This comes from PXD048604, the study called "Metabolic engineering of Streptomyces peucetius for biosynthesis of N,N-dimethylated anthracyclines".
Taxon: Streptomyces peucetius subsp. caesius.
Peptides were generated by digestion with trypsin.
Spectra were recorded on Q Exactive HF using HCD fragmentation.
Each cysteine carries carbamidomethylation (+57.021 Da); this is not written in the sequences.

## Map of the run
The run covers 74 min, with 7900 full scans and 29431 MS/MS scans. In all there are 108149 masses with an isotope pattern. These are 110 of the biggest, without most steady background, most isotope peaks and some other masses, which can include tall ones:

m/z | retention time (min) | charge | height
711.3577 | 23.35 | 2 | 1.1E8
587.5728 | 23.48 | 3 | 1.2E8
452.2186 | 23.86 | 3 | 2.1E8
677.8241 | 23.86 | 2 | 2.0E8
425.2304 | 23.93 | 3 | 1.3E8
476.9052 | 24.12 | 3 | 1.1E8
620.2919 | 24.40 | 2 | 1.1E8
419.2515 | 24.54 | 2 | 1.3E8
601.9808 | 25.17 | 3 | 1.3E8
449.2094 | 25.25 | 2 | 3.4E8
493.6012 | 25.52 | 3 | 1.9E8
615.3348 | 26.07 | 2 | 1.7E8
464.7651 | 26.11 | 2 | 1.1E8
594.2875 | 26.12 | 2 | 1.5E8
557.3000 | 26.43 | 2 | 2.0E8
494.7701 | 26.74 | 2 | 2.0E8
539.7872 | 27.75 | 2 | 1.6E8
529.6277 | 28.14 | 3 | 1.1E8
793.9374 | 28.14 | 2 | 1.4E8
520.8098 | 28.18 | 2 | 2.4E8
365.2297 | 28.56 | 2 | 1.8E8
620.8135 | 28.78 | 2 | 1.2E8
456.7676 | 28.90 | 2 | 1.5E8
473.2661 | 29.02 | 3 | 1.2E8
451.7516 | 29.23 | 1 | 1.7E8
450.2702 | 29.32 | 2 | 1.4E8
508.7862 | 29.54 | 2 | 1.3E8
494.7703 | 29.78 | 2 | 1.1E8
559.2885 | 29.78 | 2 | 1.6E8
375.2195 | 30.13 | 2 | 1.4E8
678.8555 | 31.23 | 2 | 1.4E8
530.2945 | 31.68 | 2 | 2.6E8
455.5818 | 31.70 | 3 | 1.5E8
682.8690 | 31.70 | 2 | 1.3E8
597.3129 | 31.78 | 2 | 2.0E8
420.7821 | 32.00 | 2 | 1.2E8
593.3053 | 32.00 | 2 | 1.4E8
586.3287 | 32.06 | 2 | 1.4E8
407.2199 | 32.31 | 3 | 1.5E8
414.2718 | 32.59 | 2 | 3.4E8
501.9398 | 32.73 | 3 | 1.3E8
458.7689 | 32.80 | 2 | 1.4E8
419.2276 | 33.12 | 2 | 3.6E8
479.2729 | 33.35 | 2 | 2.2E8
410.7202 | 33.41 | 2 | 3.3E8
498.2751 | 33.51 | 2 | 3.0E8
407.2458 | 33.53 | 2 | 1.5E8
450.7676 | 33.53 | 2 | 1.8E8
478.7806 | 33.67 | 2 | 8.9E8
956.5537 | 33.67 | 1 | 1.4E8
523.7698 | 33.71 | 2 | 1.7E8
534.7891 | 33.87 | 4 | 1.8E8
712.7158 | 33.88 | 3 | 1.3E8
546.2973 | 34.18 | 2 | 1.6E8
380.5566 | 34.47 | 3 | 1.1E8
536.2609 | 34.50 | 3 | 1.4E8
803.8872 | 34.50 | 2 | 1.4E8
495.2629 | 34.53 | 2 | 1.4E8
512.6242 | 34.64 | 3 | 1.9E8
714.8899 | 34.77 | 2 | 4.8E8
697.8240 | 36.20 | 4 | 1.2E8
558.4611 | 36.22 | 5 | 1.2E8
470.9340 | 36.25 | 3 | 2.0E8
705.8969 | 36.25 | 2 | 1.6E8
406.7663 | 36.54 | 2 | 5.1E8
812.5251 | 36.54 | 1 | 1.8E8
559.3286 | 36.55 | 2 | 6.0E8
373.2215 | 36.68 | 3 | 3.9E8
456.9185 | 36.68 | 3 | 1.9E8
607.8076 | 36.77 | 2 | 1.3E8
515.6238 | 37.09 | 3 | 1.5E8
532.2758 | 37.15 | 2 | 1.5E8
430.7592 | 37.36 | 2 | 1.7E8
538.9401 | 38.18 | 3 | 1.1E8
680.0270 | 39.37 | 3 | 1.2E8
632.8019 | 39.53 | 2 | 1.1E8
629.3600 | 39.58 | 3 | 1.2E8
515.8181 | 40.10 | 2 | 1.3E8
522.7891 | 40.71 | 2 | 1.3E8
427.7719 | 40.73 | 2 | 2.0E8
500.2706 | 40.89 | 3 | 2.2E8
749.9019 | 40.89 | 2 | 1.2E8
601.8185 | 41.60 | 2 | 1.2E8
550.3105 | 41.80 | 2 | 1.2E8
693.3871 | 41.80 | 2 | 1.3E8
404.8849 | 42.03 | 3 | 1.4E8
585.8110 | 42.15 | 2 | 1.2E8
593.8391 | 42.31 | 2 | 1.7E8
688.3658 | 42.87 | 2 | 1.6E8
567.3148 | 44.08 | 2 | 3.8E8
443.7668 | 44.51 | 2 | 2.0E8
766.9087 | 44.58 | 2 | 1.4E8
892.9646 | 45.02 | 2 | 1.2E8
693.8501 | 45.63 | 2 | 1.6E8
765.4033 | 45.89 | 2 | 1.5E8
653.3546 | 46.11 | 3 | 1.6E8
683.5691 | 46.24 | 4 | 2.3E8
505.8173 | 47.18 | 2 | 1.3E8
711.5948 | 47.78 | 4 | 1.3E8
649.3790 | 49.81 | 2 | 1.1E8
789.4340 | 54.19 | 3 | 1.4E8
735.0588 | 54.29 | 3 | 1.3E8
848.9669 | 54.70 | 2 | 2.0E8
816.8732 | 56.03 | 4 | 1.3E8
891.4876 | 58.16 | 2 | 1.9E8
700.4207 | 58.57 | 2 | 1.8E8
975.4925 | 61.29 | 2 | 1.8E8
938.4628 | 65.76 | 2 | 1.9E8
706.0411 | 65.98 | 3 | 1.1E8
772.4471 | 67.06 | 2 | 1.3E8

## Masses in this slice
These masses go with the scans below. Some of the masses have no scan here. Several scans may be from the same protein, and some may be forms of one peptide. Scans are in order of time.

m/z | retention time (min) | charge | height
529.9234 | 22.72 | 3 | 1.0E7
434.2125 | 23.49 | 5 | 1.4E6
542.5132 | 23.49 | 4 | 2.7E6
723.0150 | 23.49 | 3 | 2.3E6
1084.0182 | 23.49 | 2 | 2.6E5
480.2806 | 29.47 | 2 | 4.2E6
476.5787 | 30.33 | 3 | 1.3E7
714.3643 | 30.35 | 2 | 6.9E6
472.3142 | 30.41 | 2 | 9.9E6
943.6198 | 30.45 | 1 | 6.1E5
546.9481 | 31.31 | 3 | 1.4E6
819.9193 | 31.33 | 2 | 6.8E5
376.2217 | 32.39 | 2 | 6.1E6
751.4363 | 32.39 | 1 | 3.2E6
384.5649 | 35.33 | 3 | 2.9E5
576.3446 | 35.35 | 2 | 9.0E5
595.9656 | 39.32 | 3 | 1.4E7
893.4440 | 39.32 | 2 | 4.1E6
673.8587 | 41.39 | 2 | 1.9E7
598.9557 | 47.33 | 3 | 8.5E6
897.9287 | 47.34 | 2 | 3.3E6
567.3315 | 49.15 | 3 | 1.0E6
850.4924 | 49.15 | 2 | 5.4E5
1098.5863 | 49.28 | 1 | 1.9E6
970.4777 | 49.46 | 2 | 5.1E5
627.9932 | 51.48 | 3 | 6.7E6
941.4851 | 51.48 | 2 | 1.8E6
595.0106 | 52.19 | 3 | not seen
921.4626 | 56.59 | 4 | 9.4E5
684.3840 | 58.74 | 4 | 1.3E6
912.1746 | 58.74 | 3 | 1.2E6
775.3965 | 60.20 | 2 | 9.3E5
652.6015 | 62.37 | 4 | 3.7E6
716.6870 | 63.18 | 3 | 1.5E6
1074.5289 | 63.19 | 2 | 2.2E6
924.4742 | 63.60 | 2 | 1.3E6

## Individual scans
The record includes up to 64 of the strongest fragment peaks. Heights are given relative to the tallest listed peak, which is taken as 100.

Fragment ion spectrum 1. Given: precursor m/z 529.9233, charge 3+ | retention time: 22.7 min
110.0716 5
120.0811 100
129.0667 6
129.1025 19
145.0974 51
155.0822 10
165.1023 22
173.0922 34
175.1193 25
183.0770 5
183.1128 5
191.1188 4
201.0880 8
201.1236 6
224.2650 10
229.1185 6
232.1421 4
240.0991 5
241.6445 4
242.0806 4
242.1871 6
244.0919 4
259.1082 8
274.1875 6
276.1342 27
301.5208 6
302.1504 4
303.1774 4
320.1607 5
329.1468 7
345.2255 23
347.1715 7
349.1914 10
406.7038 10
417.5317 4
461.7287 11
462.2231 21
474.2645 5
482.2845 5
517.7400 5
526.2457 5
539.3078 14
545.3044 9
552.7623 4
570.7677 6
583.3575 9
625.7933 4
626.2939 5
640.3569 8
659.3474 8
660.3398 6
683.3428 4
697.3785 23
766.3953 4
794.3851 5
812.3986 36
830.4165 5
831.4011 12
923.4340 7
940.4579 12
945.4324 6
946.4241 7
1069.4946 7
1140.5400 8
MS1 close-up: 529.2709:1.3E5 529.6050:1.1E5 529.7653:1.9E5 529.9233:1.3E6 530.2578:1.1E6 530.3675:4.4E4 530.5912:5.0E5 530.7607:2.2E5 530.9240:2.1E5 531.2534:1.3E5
Leading candidate: GEADPRPAQGAAYER - 0.40; else something else - 0.60
Peak labels:
175.1193: y1
240.0991: b3-H2O
461.7287: b9++
552.7623: b12-NH3++
626.2939: b6
794.3851: b8
945.4324: y9-NH3

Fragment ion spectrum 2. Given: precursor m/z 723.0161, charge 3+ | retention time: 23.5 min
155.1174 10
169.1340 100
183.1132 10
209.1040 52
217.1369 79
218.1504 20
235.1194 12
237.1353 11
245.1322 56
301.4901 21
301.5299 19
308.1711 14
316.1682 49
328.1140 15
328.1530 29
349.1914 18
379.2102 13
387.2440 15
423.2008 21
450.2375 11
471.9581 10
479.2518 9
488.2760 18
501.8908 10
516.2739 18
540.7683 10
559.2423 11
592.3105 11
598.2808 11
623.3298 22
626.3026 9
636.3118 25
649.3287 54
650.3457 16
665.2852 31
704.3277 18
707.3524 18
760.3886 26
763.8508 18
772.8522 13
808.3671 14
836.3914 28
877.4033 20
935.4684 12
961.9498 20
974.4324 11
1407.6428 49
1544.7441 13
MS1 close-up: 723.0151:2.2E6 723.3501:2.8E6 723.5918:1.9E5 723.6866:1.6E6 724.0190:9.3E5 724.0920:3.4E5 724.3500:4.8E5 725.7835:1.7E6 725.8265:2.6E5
Leading candidate: LMAVHAHPDDESSKGAATMAK - 0.99
From: Mycothiol S-conjugate amidase (mca, A0ABY6IAR1)
Peak labels:
209.1040: HA internal
217.1369: a2
218.1504: y2
235.1194: HP internal
237.1353: VH internal
245.1322: b2
308.1711: AVH internal
316.1682: b3
328.1140: PDD internal
349.1914: y3
379.2102: AVHA internal
450.2375: y4
540.7683: y11++
592.3105: y6
598.2808: y12++
623.3298: b6
649.3287: y7
704.3277: y14++
760.3886: b7
763.8508: y15-H2O++
772.8522: y15++
808.3671: y16++
961.9498: y19++
1407.6428: y14

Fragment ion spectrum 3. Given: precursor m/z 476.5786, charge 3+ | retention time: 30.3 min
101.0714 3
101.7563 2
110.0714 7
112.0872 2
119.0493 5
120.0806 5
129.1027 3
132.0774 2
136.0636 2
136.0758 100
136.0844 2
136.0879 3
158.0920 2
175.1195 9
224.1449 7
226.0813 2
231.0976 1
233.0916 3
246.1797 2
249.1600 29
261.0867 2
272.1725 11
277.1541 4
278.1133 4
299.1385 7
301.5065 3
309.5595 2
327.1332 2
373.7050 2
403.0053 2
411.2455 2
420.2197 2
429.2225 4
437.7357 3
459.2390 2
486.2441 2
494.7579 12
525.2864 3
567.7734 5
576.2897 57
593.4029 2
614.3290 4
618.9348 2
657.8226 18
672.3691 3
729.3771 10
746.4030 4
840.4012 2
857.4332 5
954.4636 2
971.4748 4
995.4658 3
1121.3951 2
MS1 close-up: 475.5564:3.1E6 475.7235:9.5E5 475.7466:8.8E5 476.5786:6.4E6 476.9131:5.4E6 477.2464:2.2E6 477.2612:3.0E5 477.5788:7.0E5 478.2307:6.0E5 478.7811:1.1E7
Leading candidate: LYYNQGFNRPR - 0.99
From: Mycothiol S-conjugate amidase (mca, A0ABY6IAR1)
Peak labels:
101.0714: imm Q
112.0872: imm R-NH3
120.0806: imm F
136.0758: imm Y
158.0920: y1-NH3
175.1195: y1
249.1600: a2
272.1725: y2
277.1541: b2
278.1133: YN internal
299.1385: YY-CO internal
327.1332: YY internal
373.7050: y6++
411.2455: y3-NH3
429.2225: y7-NH3++
437.7357: y7++
486.2441: y8-NH3++
494.7579: y8++
525.2864: y4-NH3
567.7734: y9-NH3++
576.2897: y9++
657.8226: y10++
729.3771: y6-NH3
746.4030: y6
857.4332: y7-NH3
971.4748: y8-NH3

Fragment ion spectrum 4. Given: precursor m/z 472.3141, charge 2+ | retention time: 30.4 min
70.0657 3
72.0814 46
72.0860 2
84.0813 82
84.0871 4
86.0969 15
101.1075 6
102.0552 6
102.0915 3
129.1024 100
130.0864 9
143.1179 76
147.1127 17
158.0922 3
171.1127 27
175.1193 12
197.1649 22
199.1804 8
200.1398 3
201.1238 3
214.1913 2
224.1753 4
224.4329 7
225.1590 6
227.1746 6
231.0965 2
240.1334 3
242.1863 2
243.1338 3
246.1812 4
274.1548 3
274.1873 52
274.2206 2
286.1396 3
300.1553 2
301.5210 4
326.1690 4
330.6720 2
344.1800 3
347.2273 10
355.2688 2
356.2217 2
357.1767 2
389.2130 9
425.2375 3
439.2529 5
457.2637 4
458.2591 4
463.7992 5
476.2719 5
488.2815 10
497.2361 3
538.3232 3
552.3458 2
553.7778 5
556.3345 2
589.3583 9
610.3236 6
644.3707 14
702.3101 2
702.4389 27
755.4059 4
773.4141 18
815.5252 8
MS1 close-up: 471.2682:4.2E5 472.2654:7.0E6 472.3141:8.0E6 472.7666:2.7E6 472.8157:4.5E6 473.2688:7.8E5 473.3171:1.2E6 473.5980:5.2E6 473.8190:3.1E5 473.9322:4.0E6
Leading candidate: KIILETVK - 0.99
Peak labels:
72.0814: imm V
84.0813: imm K-NH3
86.0969: imm L/I
101.1075: a1
102.0552: imm E
129.1024: y1-H2O
130.0864: y1-NH3
147.1127: y1
214.1913: a2
224.1753: b2-H2O
225.1590: b2-NH3
242.1863: b2
246.1812: y2
326.1690: LET-H2O internal
344.1800: LET internal
347.2273: y3
355.2688: b3
457.2637: ILET internal
458.2591: y4-H2O
463.7992: p-NH3++
476.2719: y4
589.3583: y5
702.4389: y6
815.5252: y7

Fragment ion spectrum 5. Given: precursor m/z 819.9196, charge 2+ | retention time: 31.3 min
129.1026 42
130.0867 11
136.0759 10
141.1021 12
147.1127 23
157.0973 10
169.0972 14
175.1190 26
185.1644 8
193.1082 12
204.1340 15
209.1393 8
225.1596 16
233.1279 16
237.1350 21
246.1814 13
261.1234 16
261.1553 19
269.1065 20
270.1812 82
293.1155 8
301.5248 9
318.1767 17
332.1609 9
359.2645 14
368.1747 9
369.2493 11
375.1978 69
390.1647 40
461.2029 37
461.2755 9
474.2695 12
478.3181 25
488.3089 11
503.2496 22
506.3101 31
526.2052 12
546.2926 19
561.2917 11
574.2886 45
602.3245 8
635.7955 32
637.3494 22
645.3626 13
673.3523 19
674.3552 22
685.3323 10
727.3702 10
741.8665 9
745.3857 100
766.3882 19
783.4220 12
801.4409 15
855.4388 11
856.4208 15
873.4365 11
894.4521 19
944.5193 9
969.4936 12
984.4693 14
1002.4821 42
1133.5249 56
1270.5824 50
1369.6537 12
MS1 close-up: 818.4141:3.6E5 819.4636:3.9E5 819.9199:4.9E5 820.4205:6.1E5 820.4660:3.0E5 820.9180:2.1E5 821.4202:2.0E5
Leading candidate: GVIVHMEQPSSVGGGGK - 0.99
Peak labels:
129.1026: a2
130.0867: y1-NH3
147.1127: y1
157.0973: b2
204.1340: y2
209.1393: VH-CO internal
237.1350: VH internal
261.1553: y3
269.1065: HM internal
270.1812: b3
318.1767: y4
368.1747: VHM internal
369.2493: b4
375.1978: y5
474.2695: y6
506.3101: b5
526.2052: HMEQ internal
635.7955: y13++
637.3494: b6
685.3323: y14++
727.3702: y9-H2O
741.8665: y15++
745.3857: y9
766.3882: b7
855.4388: y10-H2O
856.4208: y10-NH3
873.4365: y10
894.4521: b8
984.4693: y11-H2O
1002.4821: y11
1133.5249: y12
1270.5824: y13
1369.6537: y14

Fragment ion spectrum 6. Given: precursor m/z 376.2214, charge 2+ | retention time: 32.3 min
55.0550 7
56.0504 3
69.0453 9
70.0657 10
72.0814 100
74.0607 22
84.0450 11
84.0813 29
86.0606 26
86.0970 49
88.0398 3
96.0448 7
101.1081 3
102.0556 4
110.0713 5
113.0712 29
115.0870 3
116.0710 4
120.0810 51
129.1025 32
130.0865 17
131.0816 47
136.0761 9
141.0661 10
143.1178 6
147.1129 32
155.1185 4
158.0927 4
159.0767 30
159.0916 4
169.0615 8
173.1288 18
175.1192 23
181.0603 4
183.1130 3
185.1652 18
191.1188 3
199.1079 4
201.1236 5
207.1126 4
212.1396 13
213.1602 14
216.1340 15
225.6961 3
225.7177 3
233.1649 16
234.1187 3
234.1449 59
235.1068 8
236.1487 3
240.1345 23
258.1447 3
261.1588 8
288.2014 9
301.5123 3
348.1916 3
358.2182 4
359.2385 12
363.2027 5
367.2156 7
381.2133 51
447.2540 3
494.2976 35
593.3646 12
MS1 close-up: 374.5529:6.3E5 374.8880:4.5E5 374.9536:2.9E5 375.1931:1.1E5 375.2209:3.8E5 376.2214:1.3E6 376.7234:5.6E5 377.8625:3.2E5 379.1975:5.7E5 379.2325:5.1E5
Leading candidate: GTVLFSK - 0.99
Peak labels:
72.0814: imm V
74.0607: imm T
84.0813: imm K-NH3
86.0970: imm L/I
101.1081: imm K
120.0810: imm F
129.1025: y1-H2O
130.0865: y1-NH3
131.0816: a2
141.0661: b2-H2O
147.1129: y1
159.0767: b2
173.1288: TV-CO internal
183.1130: TV-H2O internal
185.1652: VL-CO internal
201.1236: TV internal
207.1126: FS-CO internal
213.1602: VL internal
216.1340: y2-H2O
233.1649: LF-CO internal
234.1449: y2
235.1068: FS internal
240.1345: b3-H2O
258.1447: b3
261.1588: LF internal
348.1916: LFS internal
363.2027: y3-H2O
367.2156: p-H2O++
381.2133: y3
494.2976: y4
593.3646: y5

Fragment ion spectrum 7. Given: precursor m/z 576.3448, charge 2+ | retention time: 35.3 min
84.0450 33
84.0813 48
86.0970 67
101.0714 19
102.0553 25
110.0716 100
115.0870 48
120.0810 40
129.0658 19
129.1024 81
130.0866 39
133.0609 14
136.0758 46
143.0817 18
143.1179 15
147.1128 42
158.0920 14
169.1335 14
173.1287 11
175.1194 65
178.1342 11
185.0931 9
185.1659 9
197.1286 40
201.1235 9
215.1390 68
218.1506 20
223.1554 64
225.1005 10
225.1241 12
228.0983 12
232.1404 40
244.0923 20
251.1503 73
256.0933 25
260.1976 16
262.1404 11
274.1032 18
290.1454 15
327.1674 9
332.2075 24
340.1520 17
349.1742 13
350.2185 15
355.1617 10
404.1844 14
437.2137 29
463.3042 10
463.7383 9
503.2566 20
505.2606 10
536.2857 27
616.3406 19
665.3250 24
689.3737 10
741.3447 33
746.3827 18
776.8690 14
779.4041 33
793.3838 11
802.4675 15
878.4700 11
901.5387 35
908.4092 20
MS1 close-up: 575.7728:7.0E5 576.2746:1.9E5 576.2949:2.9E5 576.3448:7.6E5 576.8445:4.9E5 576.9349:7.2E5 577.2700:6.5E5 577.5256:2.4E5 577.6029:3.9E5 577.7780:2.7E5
Leading candidate: HLVLLATGEAK - 0.99
From: Glucosamine-6-phosphate deaminase (nagB, A0ABY6I367)
Peak labels:
84.0450: imm E-H2O
84.0813: imm K-NH3
86.0970: imm L/I
102.0553: imm E
110.0716: imm H
129.1024: y1-H2O
130.0866: y1-NH3
147.1128: y1
201.1235: y2-NH3
218.1506: y2
223.1554: a2
251.1503: b2
332.2075: b3-H2O
350.2185: b3
463.3042: b4
505.2606: y5
689.3737: y7
802.4675: y8
901.5387: y9

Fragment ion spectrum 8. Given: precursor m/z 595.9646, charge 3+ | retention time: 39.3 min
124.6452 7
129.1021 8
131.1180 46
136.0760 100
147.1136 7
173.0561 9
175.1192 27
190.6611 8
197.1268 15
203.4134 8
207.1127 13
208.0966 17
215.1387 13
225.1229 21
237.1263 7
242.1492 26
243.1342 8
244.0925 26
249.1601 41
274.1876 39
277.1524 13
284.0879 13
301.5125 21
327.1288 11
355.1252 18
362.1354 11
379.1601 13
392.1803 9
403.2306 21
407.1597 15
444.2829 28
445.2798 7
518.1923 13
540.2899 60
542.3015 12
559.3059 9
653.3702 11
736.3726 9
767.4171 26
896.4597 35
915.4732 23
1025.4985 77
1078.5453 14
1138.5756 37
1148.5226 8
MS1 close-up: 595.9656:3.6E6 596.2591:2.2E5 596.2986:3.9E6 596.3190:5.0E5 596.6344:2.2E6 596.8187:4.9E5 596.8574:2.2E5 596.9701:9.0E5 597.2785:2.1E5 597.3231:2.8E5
Leading candidate: LQGDAYIEENIHEVR - 0.99
From: Mycothiol S-conjugate amidase (mca, A0ABY6IAR1)
Peak labels:
136.0760: imm Y
173.0561: GD internal
175.1192: y1
215.1387: IE-CO internal
225.1229: b2-NH3
242.1492: b2
243.1342: IE internal
244.0925: EN internal
274.1876: y2
403.2306: y3
407.1597: GDAY internal
540.2899: y4
653.3702: y5
767.4171: y6
896.4597: y7
1025.4985: y8
Probable co-eluting peptide: IYDLQDPSIK (2+), giving y1 147.1136, b2 277.1524, b3 392.1803, y4 444.2829, y5 559.3059, y8 915.4732, y9 1078.5453

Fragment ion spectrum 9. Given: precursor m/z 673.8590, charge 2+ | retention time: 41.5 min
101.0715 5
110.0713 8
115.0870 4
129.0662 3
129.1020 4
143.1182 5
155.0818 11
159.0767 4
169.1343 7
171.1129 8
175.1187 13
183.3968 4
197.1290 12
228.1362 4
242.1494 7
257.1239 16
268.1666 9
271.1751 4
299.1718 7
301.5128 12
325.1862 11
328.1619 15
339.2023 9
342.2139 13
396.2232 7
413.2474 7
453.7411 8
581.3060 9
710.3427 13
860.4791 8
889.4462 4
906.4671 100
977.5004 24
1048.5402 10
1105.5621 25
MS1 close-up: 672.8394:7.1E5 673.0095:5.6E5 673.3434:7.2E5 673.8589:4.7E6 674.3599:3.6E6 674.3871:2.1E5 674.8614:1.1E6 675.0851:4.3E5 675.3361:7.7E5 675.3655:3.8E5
Leading candidate: GAVAAAVAEFRER - 0.50; else something else - 0.50
Peak labels:
101.0715: a2
129.0662: b2
143.1182: AV-CO internal
171.1129: AV internal
175.1187: y1
228.1362: b3
242.1494: AVA internal
271.1751: a4
299.1718: b4
453.7411: y7++
889.4462: y7-NH3
906.4671: y7
977.5004: y8
1048.5402: y9

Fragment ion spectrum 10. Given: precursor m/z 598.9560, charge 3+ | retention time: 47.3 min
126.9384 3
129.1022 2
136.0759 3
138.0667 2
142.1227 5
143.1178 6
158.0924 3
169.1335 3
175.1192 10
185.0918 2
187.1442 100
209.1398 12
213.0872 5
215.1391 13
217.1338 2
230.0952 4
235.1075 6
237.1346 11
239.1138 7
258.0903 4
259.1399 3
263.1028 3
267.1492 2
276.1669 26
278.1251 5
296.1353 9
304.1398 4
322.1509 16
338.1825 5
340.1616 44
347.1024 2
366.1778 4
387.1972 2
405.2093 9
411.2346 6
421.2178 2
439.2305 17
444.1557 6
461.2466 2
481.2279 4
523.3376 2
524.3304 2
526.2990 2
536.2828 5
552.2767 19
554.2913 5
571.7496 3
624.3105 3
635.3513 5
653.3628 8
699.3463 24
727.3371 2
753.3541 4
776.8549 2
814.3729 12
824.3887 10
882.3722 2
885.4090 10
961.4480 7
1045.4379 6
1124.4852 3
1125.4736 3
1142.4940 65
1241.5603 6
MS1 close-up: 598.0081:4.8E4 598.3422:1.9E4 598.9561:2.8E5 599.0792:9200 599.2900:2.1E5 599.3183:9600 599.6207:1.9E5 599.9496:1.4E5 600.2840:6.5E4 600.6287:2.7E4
Leading candidate: TLTTHVPCADFFETR - 0.99
From: Mycothiol S-conjugate amidase (mca, A0ABY6IAR1)
Peak labels:
158.0924: y1-NH3
175.1192: y1
187.1442: a2
209.1398: HV-CO internal
215.1391: b2
230.0952: PC-CO internal
235.1075: DF-CO internal
237.1346: HV internal
239.1138: TH internal
258.0903: PC internal
259.1399: y2-NH3
263.1028: DF internal
276.1669: y2
322.1509: TTH-H2O internal
338.1825: THV internal
340.1616: TTH internal
347.1024: CAD internal
387.1972: y3-H2O
405.2093: y3
439.2305: TTHV internal
444.1557: PCAD internal
526.2990: a5
536.2828: b5-H2O
552.2767: y4
554.2913: b5
571.7496: y9++
635.3513: b6-H2O
653.3628: b6
699.3463: y5
814.3729: y6
885.4090: y7
1045.4379: y8
1124.4852: y9-H2O
1125.4736: y9-NH3
1142.4940: y9
1241.5603: y10
Probable co-eluting peptide: FPDFDTIHAEYTGQR (3+), giving y4 461.2466, y5 624.3105, y6 753.3541, y7 824.3887, y8 961.4480

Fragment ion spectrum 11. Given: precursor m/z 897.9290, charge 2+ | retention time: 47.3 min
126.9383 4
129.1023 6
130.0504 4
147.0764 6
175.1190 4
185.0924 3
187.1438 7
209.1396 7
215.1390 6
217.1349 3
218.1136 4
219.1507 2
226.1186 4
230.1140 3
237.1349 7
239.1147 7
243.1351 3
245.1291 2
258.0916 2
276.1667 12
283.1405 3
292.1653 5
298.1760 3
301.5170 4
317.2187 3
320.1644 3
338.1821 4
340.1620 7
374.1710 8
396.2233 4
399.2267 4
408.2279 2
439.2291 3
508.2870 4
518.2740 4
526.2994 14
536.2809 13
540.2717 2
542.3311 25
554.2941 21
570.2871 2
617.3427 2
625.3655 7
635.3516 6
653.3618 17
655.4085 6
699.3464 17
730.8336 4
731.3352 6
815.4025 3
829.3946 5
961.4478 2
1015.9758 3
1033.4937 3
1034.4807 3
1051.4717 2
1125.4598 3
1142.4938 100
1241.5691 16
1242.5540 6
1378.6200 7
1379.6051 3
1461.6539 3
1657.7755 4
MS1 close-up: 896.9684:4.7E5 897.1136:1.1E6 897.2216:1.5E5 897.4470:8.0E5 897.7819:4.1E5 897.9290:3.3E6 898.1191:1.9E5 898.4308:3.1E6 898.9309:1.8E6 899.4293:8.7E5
The same neutral mass as scan 10, at another charge and at about the same time. The peaks in common include that scan's b2, b5, b6, y1, y2, y5, y9 and y10.
Leading candidate: TLTTHVPCADFFETR - 0.99
From: Mycothiol S-conjugate amidase (mca, A0ABY6IAR1)
Peak labels:
175.1190: y1
187.1438: a2
209.1396: HV-CO internal
215.1390: b2
237.1349: HV internal
239.1147: TH internal
258.0916: PC internal
276.1667: y2
298.1760: b3-H2O
338.1821: THV internal
340.1620: TTH internal
399.2267: b4-H2O
439.2291: TTHV internal
526.2994: a5
536.2809: b5-H2O
554.2941: b5
625.3655: a6
635.3516: b6-H2O
653.3618: b6
699.3464: y5
731.3352: y12-H2O++
1125.4598: y9-NH3
1142.4938: y9
1241.5691: y10
1378.6200: y11
1461.6539: y12-H2O

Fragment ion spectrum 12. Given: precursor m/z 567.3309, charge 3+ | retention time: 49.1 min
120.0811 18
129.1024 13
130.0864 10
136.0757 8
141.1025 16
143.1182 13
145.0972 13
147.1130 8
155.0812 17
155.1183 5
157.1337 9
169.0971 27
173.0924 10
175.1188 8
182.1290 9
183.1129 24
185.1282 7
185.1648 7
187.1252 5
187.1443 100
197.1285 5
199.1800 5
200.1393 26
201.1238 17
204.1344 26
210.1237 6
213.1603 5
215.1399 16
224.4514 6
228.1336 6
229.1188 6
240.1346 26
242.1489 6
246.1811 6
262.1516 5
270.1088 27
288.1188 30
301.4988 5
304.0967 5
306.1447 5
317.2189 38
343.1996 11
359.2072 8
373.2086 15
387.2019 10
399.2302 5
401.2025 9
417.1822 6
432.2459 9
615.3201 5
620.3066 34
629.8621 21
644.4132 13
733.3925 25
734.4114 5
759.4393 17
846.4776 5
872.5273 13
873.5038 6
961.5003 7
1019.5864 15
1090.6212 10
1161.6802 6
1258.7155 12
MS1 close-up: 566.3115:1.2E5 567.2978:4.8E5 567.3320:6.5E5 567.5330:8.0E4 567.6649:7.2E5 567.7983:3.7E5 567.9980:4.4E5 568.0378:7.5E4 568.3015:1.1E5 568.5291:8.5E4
Leading candidate: TLQVPAAFIDGNKVVK - 0.99
Peak labels:
120.0811: imm F
129.1024: y1-H2O
130.0864: y1-NH3
147.1130: y1
187.1443: a2
197.1285: b2-H2O
215.1399: b2
240.1346: PAA internal
246.1811: y2
343.1996: b3
387.2019: PAAF internal
629.8621: y12++
644.4132: y6
734.4114: y14-H2O++
759.4393: y7
872.5273: y8
1019.5864: y9
1090.6212: y10
1161.6802: y11
1258.7155: y12

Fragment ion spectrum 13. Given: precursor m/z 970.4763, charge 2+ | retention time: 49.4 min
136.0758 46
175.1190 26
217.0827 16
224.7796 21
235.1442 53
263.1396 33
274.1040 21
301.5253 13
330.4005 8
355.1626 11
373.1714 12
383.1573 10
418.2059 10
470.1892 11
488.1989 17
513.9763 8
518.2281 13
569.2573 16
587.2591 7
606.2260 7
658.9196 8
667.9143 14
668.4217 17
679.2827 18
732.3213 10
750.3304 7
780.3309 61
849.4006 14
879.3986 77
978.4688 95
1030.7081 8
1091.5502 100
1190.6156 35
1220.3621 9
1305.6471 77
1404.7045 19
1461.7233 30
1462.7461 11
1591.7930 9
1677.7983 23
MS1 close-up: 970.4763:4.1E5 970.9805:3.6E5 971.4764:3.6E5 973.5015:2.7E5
Leading candidate: YVSEGVDVLVVTCTGGER - 0.99
From: Mycothiol S-conjugate amidase (mca, A0ABY6IAR1)
Peak labels:
136.0758: imm Y
175.1190: y1
217.0827: SE internal
235.1442: a2
263.1396: b2
274.1040: SEG internal
373.1714: VSEG internal
418.2059: y4
518.2281: b5-H2O
679.2827: y6
732.3213: b7-H2O
750.3304: b7
780.3309: y7
849.4006: b8
879.3986: y8
978.4688: y9
1091.5502: y10
1190.6156: y11
1305.6471: y12
1404.7045: y13
1461.7233: y14
1677.7983: y16

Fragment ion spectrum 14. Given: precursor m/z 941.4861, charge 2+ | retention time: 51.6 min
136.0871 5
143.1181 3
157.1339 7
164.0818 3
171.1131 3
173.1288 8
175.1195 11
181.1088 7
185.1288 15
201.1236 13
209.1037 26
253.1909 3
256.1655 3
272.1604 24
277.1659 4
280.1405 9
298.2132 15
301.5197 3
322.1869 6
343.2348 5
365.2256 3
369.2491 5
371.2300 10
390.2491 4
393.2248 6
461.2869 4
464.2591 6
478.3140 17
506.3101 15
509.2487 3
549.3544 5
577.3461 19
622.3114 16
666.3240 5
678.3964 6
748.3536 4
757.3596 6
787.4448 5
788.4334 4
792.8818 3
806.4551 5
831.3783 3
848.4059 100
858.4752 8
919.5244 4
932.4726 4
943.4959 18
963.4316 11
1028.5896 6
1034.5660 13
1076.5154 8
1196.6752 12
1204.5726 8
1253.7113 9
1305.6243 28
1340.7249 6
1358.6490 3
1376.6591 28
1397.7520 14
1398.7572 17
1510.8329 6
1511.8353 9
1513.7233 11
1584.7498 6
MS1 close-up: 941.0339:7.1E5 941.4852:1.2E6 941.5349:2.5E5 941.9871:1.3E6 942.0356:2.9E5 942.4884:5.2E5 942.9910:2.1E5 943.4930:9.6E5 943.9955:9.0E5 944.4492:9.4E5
Leading candidate: ALIAHATQIDPEGGWFR - 0.99
From: Mycothiol S-conjugate amidase (mca, A0ABY6IAR1)
Peak labels:
157.1339: a2
175.1195: y1
181.1088: AH-CO internal
185.1288: b2
209.1037: AH internal
280.1405: AHA internal
298.2132: b3
322.1869: y2
369.2491: b4
393.2248: IAHA internal
478.3140: a5
506.3101: b5
549.3544: a6
577.3461: b6
622.3114: y5
678.3964: b7
748.3536: y13-H2O++
757.3596: y13++
788.4334: b8-H2O
792.8818: y14++
806.4551: b8
831.3783: y7-NH3
848.4059: y7
919.5244: b9
932.4726: p-H2O++
963.4316: y8
1034.5660: b10
1076.5154: y9
1204.5726: y10
1305.6243: y11
1358.6490: y12-H2O
1376.6591: y12
1513.7233: y13
1584.7498: y14
Probable co-eluting peptide: TVAVIGSGPAGLAAAQQLTR (2+), giving b2 201.1236, b3 272.1604, b4 371.2300, y7 787.4448, y8 858.4752, y10 1028.5896, y12 1196.6752, y14 1340.7249, y15 1397.7520, y16 1510.8329

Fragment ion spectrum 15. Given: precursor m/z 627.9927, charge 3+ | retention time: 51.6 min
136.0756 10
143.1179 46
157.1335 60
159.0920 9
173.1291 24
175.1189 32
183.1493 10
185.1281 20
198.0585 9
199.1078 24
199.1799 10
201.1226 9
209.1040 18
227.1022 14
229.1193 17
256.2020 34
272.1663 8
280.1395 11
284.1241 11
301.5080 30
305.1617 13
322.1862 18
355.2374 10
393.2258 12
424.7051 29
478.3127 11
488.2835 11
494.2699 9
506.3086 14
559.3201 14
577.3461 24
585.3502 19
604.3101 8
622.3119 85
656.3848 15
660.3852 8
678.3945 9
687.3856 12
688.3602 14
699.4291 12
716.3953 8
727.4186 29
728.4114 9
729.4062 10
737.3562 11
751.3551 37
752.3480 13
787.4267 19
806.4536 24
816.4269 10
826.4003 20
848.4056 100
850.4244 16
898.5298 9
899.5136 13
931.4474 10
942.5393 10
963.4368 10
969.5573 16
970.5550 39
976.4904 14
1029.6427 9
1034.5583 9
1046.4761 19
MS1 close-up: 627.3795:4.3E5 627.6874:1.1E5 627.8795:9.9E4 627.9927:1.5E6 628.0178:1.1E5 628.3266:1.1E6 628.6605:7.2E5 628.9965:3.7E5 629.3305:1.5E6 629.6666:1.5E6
Same neutral mass as scan 14, at another charge and at about the same time. Recurring here: scan 14's b7, b8, b10, y1, y2, y5, y7 and y8.
Leading candidate: ALIAHATQIDPEGGWFR - 0.99
From: Mycothiol S-conjugate amidase (mca, A0ABY6IAR1)
Peak labels:
157.1335: a2
159.0920: imm W
175.1189: y1
185.1281: b2
199.1078: PE-CO internal
201.1226: ID-CO internal
209.1040: AH internal
227.1022: PE internal
229.1193: ID internal
280.1395: AHA internal
284.1241: PEG internal
305.1617: y2-NH3
322.1862: y2
393.2258: IAHA internal
424.7051: y7++
478.3127: a5
506.3086: b5
577.3461: b6
604.3101: y16+++
622.3119: y5
660.3852: b7-H2O
678.3945: b7
751.3551: y6
806.4536: b8
848.4056: y7
963.4368: y8
1034.5583: b10

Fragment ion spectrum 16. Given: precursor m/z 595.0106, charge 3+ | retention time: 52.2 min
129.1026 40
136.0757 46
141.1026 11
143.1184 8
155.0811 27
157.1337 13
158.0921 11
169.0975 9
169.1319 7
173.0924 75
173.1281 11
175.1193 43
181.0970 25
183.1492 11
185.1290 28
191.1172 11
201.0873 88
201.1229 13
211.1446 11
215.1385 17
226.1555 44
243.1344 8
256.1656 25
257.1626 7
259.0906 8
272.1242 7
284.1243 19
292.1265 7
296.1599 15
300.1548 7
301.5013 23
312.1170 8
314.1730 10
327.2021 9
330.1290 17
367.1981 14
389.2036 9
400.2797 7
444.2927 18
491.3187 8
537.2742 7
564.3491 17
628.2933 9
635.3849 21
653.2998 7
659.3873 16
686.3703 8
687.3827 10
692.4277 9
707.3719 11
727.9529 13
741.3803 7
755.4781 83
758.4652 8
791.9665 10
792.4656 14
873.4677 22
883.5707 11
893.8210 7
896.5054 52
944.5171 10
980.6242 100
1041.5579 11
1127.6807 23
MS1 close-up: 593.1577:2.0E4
Leading candidate: AEEALAAFPKPTLAVVR - 0.99
From: Enoyl-CoA hydratase/isomerase family protein (OGH68_32770, A0ABY6IHX4)
Peak labels:
157.1337: AL-CO internal
158.0921: y1-NH3
173.0924: a2
175.1193: y1
185.1290: AL internal
201.0873: b2
215.1385: TL internal
226.1555: PK internal
256.1656: ALA internal
257.1626: y2-NH3
259.0906: EE internal
296.1599: EAL-H2O internal
312.1170: b3-H2O
314.1730: EAL internal
327.2021: KPT internal
330.1290: b3
444.2927: y4
564.3491: y10++
635.3849: y12++
755.4781: y7
791.9665: y15++
792.4656: y15++ 13C
883.5707: y8
980.6242: y9
1127.6807: y10
Probable co-eluting peptide: AEADLAGLPADVSQVAVR (3+), giving b3 272.1242, b7 628.2933, y6 659.3873, b8 741.3803, y9 944.5171

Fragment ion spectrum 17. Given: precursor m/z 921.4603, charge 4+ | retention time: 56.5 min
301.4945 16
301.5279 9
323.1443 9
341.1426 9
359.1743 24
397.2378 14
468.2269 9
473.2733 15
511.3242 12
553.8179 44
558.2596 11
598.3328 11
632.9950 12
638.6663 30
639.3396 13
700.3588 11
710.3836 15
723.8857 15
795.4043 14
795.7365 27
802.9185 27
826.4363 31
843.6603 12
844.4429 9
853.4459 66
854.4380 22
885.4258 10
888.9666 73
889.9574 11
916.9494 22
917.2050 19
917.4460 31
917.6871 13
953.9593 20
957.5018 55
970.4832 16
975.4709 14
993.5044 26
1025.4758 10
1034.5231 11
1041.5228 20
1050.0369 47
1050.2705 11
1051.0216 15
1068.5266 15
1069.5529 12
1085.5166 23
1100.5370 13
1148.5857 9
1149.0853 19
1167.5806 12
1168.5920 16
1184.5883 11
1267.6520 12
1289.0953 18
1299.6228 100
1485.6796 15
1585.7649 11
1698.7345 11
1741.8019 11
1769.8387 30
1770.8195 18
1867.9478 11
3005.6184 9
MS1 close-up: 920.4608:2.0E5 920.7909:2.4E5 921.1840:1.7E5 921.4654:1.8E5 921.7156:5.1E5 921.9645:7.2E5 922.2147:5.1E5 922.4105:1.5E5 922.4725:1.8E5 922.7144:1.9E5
Leading candidate: ALEAGRIDGSDVDWVNAHATGTPAGDLAEFTTLRR - 0.99
Peak labels:
323.1443: NAH internal
341.1426: PAGD internal
397.2378: y6++
553.8179: y9++
598.3328: b6
638.6663: y18+++
700.3588: y20+++
723.8857: y13++
795.4043: y22+++
795.7365: y22+++ 13C
802.9185: y15++
826.4363: b8
844.4429: y16-H2O++
853.4459: y16++
885.4258: b17++
888.9666: y17++
916.9494: p-H2O++++
917.2050: p-NH3++++
953.9593: b18++
957.5018: y18++
970.4832: b10
1041.5228: y20-NH3++
1050.0369: y20++
1068.5266: b21++
1085.5166: b11
1167.5806: b23++
1184.5883: b12
1289.0953: b26++
1299.6228: b13
1485.6796: b14
1769.8387: b17

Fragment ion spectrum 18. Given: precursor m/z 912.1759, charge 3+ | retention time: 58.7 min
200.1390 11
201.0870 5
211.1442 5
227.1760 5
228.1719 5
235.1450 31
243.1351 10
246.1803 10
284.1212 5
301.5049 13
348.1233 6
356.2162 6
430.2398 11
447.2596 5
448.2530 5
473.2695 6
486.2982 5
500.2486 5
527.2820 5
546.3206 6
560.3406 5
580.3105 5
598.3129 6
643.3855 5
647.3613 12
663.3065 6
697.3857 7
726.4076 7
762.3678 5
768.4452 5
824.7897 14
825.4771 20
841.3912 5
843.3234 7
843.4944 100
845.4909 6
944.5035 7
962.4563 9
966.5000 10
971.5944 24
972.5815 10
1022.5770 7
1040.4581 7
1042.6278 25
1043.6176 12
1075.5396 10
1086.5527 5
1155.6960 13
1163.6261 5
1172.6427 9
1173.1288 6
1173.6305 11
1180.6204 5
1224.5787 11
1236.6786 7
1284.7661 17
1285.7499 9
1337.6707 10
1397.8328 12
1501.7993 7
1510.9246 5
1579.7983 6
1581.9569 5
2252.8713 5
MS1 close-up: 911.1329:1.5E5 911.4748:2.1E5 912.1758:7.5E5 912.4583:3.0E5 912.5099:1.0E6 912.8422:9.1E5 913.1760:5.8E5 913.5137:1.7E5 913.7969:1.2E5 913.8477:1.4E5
Leading candidate: YVKGNEAYDLALLELAKPVTGTAAVK - 0.99
Peak labels:
200.1390: AK internal
201.0870: EA internal
227.1760: LL internal
228.1719: y2-H2O
235.1450: a2
243.1351: LE internal
246.1803: y2
356.2162: LLE internal
430.2398: b4-H2O
448.2530: b4
486.2982: y10++
527.2820: PVTGTA internal
546.3206: y6
647.3613: y7
762.3678: b7
824.7897: y24+++
825.4771: y9-H2O
843.4944: y9
971.5944: y10
1022.5770: y20++
1040.4581: b9
1042.6278: y11
1155.6960: y12
1163.6261: y23-H2O++
1172.6427: y23++
1224.5787: b11
1236.6786: y24++
1284.7661: y13
1337.6707: b12
1397.8328: y14
1510.9246: y15
1579.7983: b14
1581.9569: y16

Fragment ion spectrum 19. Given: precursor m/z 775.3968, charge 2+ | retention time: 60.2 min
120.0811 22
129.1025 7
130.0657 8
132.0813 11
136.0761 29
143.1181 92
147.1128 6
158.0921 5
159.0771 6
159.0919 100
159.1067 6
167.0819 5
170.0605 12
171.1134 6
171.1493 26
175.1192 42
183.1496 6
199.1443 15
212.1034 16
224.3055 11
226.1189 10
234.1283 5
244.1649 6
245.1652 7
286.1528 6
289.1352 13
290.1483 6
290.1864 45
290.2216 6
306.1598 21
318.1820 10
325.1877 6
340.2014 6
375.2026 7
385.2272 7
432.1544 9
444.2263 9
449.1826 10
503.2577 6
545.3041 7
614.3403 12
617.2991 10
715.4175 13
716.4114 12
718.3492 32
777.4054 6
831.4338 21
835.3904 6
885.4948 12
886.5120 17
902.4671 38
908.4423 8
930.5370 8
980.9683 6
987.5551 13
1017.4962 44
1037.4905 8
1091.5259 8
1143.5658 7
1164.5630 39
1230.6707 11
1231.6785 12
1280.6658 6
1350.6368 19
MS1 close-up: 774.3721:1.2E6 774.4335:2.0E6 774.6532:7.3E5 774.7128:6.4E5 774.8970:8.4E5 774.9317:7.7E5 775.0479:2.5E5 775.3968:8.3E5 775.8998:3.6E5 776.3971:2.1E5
Leading candidate: VVWFDALTNNVDR as its M+1 isotope - 0.99
Peak labels:
120.0811: imm F
158.0921: y1-NH3
159.0919: imm W
171.1493: a2
175.1192: y1
199.1443: b2
286.1528: VW internal
290.1483: y2
385.2272: b3
449.1826: WFD internal
503.2577: y4
617.2991: y5
718.3492: b6
831.4338: b7
902.4671: y8
1017.4962: y9
1164.5630: y10
1350.6368: y11

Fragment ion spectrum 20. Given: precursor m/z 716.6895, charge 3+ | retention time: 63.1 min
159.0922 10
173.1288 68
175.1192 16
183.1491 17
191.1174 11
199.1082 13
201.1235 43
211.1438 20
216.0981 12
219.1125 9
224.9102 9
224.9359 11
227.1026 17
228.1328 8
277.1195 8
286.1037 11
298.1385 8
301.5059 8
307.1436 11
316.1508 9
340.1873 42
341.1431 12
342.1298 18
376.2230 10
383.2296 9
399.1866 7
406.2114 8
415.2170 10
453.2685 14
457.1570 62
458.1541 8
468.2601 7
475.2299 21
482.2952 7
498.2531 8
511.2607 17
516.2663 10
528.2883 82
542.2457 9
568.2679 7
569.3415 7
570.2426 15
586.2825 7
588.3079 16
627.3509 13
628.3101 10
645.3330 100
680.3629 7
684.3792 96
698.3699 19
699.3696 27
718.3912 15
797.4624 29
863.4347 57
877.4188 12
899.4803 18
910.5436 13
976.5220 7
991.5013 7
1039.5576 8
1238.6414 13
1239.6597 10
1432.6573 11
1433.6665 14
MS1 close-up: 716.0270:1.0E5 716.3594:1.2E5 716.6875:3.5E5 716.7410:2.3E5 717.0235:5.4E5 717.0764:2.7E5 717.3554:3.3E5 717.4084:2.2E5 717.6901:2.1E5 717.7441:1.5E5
Leading candidate: SLVDTSLPEDDLFAGIRDNA - 0.90
From: Mycothiol S-conjugate amidase (mca, A0ABY6IAR1)
Peak labels:
173.1288: a2
201.1235: b2
298.1385: VDT-H2O internal
316.1508: VDT internal
340.1873: LPE internal
342.1298: PED internal
415.2170: b4
457.1570: PEDD internal
475.2299: y4
498.2531: b5-H2O
516.2663: b5
570.2426: PEDDL internal
588.3079: y5
628.3101: y6-NH3
645.3330: y6
698.3699: b7-H2O
863.4347: y8
976.5220: y9

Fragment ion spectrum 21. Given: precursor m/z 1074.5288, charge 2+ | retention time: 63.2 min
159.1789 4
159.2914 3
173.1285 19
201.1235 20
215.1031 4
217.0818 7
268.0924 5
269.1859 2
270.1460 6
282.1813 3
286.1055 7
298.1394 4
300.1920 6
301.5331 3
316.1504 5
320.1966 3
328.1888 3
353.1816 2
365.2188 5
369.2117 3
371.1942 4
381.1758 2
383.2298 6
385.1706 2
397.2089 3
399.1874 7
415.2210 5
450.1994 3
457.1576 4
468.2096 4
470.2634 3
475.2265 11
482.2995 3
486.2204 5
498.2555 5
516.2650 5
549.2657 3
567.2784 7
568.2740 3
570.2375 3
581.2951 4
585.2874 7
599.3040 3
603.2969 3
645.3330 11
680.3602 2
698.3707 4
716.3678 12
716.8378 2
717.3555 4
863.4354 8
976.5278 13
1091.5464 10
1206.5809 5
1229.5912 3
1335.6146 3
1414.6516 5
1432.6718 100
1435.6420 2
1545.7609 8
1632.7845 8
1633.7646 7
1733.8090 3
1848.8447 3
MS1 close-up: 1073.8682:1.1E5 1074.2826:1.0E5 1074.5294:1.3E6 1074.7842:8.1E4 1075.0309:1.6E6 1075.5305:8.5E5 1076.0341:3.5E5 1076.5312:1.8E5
The same neutral mass as scan 20, in a different charge state and at about the same time. The peaks in common include scan 20's b2, b4, b5, y4, y6, y8 and y9.
Leading candidate: SLVDTSLPEDDLFAGIRDNA - 0.99
From: Mycothiol S-conjugate amidase (mca, A0ABY6IAR1)
Peak labels:
173.1285: a2
201.1235: b2
215.1031: VD internal
217.0818: DT internal
282.1813: b3-H2O
298.1394: VDT-H2O internal
300.1920: b3
316.1504: VDT internal
328.1888: LVD internal
397.2089: b4-H2O
415.2210: b4
457.1576: PEDD internal
475.2265: y4
498.2555: b5-H2O
516.2650: b5
570.2375: PEDDL internal
585.2874: b6-H2O
603.2969: b6
645.3330: y6
698.3707: b7-H2O
716.3678: y7
716.8378: y13++
863.4354: y8
976.5278: y9
1091.5464: y10
1206.5809: y11
1335.6146: y12
1432.6718: b13
1545.7609: y14
1632.7845: y15
1848.8447: y17

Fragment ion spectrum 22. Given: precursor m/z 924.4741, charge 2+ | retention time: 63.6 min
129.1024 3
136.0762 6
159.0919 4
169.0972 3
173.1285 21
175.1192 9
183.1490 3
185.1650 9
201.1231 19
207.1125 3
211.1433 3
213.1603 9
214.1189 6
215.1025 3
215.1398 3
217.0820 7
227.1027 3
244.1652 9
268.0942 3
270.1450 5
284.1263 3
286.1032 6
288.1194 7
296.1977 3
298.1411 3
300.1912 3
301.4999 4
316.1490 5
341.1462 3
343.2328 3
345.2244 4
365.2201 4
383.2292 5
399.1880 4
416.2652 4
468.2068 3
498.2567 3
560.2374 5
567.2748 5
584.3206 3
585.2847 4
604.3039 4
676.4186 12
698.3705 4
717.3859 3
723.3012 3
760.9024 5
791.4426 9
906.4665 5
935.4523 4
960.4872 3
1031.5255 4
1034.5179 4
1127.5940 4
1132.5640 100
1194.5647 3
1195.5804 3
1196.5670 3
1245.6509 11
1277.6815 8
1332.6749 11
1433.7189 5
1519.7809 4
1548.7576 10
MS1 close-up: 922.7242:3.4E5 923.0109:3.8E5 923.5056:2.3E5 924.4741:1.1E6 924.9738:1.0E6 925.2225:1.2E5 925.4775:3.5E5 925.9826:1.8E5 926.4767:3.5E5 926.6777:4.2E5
Against scan 21, the neutral mass is about 300.11 Da lighter. Shared peaks include that scan's b2 and b3. Shifted by that mass: that scan's y4 to 175.1192 (y1 here), y6 to 345.2244 (y3 here), y7 to 416.2652 (y4 here), y9 to 676.4186 (y6 here), y10 to 791.4426 (y7 here).
Leading candidate: SLVDTSLPEDDLFAGIR - 0.99
From: Mycothiol S-conjugate amidase (mca, A0ABY6IAR1)
Peak labels:
173.1285: a2
175.1192: y1
183.1490: LP-CO internal
185.1650: LV-CO internal
201.1231: b2
211.1433: LP internal
213.1603: LV internal
215.1025: VD internal
217.0820: DT internal
227.1027: PE internal
298.1411: VDT-H2O internal
300.1912: b3
316.1490: VDT internal
345.2244: y3
416.2652: y4
498.2567: b5-H2O
585.2847: b6-H2O
676.4186: y6
698.3705: b7-H2O
791.4426: y7
906.4665: y8
1132.5640: y10
1245.6509: y11
1332.6749: y12
1433.7189: y13
1548.7576: y14

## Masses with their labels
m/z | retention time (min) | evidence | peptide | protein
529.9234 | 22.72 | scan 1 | GEADPRPAQGAAYER (only a guess) | -
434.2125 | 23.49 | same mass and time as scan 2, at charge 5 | LMAVHAHPDDESSKGAATMAK | mca
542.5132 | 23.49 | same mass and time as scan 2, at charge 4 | LMAVHAHPDDESSKGAATMAK | mca
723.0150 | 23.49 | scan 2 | LMAVHAHPDDESSKGAATMAK | mca
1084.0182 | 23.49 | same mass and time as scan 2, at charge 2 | LMAVHAHPDDESSKGAATMAK | mca
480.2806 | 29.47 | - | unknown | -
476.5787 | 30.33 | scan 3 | LYYNQGFNRPR | mca
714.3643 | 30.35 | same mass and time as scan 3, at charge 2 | LYYNQGFNRPR | mca
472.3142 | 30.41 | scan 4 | KIILETVK | -
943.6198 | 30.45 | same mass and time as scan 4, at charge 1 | KIILETVK | -
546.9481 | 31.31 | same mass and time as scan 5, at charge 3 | GVIVHMEQPSSVGGGGK | -
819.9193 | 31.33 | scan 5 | GVIVHMEQPSSVGGGGK | -
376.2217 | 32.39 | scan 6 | GTVLFSK | -
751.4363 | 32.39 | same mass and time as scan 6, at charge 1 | GTVLFSK | -
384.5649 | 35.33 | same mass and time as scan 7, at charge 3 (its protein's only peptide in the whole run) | HLVLLATGEAK | nagB (rests on one peptide)
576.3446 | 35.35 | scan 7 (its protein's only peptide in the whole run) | HLVLLATGEAK | nagB (rests on one peptide)
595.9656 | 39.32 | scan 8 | LQGDAYIEENIHEVR | mca
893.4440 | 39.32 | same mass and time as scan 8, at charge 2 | LQGDAYIEENIHEVR | mca
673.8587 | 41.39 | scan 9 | GAVAAAVAEFRER (uncertain) | -
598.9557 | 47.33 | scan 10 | TLTTHVPCADFFETR | mca
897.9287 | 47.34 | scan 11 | TLTTHVPCADFFETR | mca
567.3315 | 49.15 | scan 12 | TLQVPAAFIDGNKVVK | -
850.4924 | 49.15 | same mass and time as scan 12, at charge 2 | TLQVPAAFIDGNKVVK | -
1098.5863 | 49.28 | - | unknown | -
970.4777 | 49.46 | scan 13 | YVSEGVDVLVVTCTGGER | mca
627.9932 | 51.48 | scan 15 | ALIAHATQIDPEGGWFR | mca
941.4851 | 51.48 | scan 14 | ALIAHATQIDPEGGWFR | mca
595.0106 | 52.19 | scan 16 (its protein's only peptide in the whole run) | AEEALAAFPKPTLAVVR | Enoyl-CoA hydratase/isomerase family protein (A0ABY6IHX4) (rests on one peptide)
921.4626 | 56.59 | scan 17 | ALEAGRIDGSDVDWVNAHATGTPAGDLAEFTTLRR | -
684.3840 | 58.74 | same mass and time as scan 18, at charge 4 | YVKGNEAYDLALLELAKPVTGTAAVK | -
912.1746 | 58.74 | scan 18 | YVKGNEAYDLALLELAKPVTGTAAVK | -
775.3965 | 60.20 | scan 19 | VVWFDALTNNVDR as its M+1 isotope | -
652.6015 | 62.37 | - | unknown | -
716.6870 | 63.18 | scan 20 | SLVDTSLPEDDLFAGIRDNA | mca
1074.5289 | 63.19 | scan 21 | SLVDTSLPEDDLFAGIRDNA | mca
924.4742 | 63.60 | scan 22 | SLVDTSLPEDDLFAGIR | mca

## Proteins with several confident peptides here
- Scans 2, 3, 8, 10, 11, 13, 14, 15, 20, 21 and 22: 8 peptides of Mycothiol S-conjugate amidase (mca, A0ABY6IAR1). These scans cover residues 7-45, 53-67, 178-188, 221-235, 238-254 and 274-293 of its 293 residues.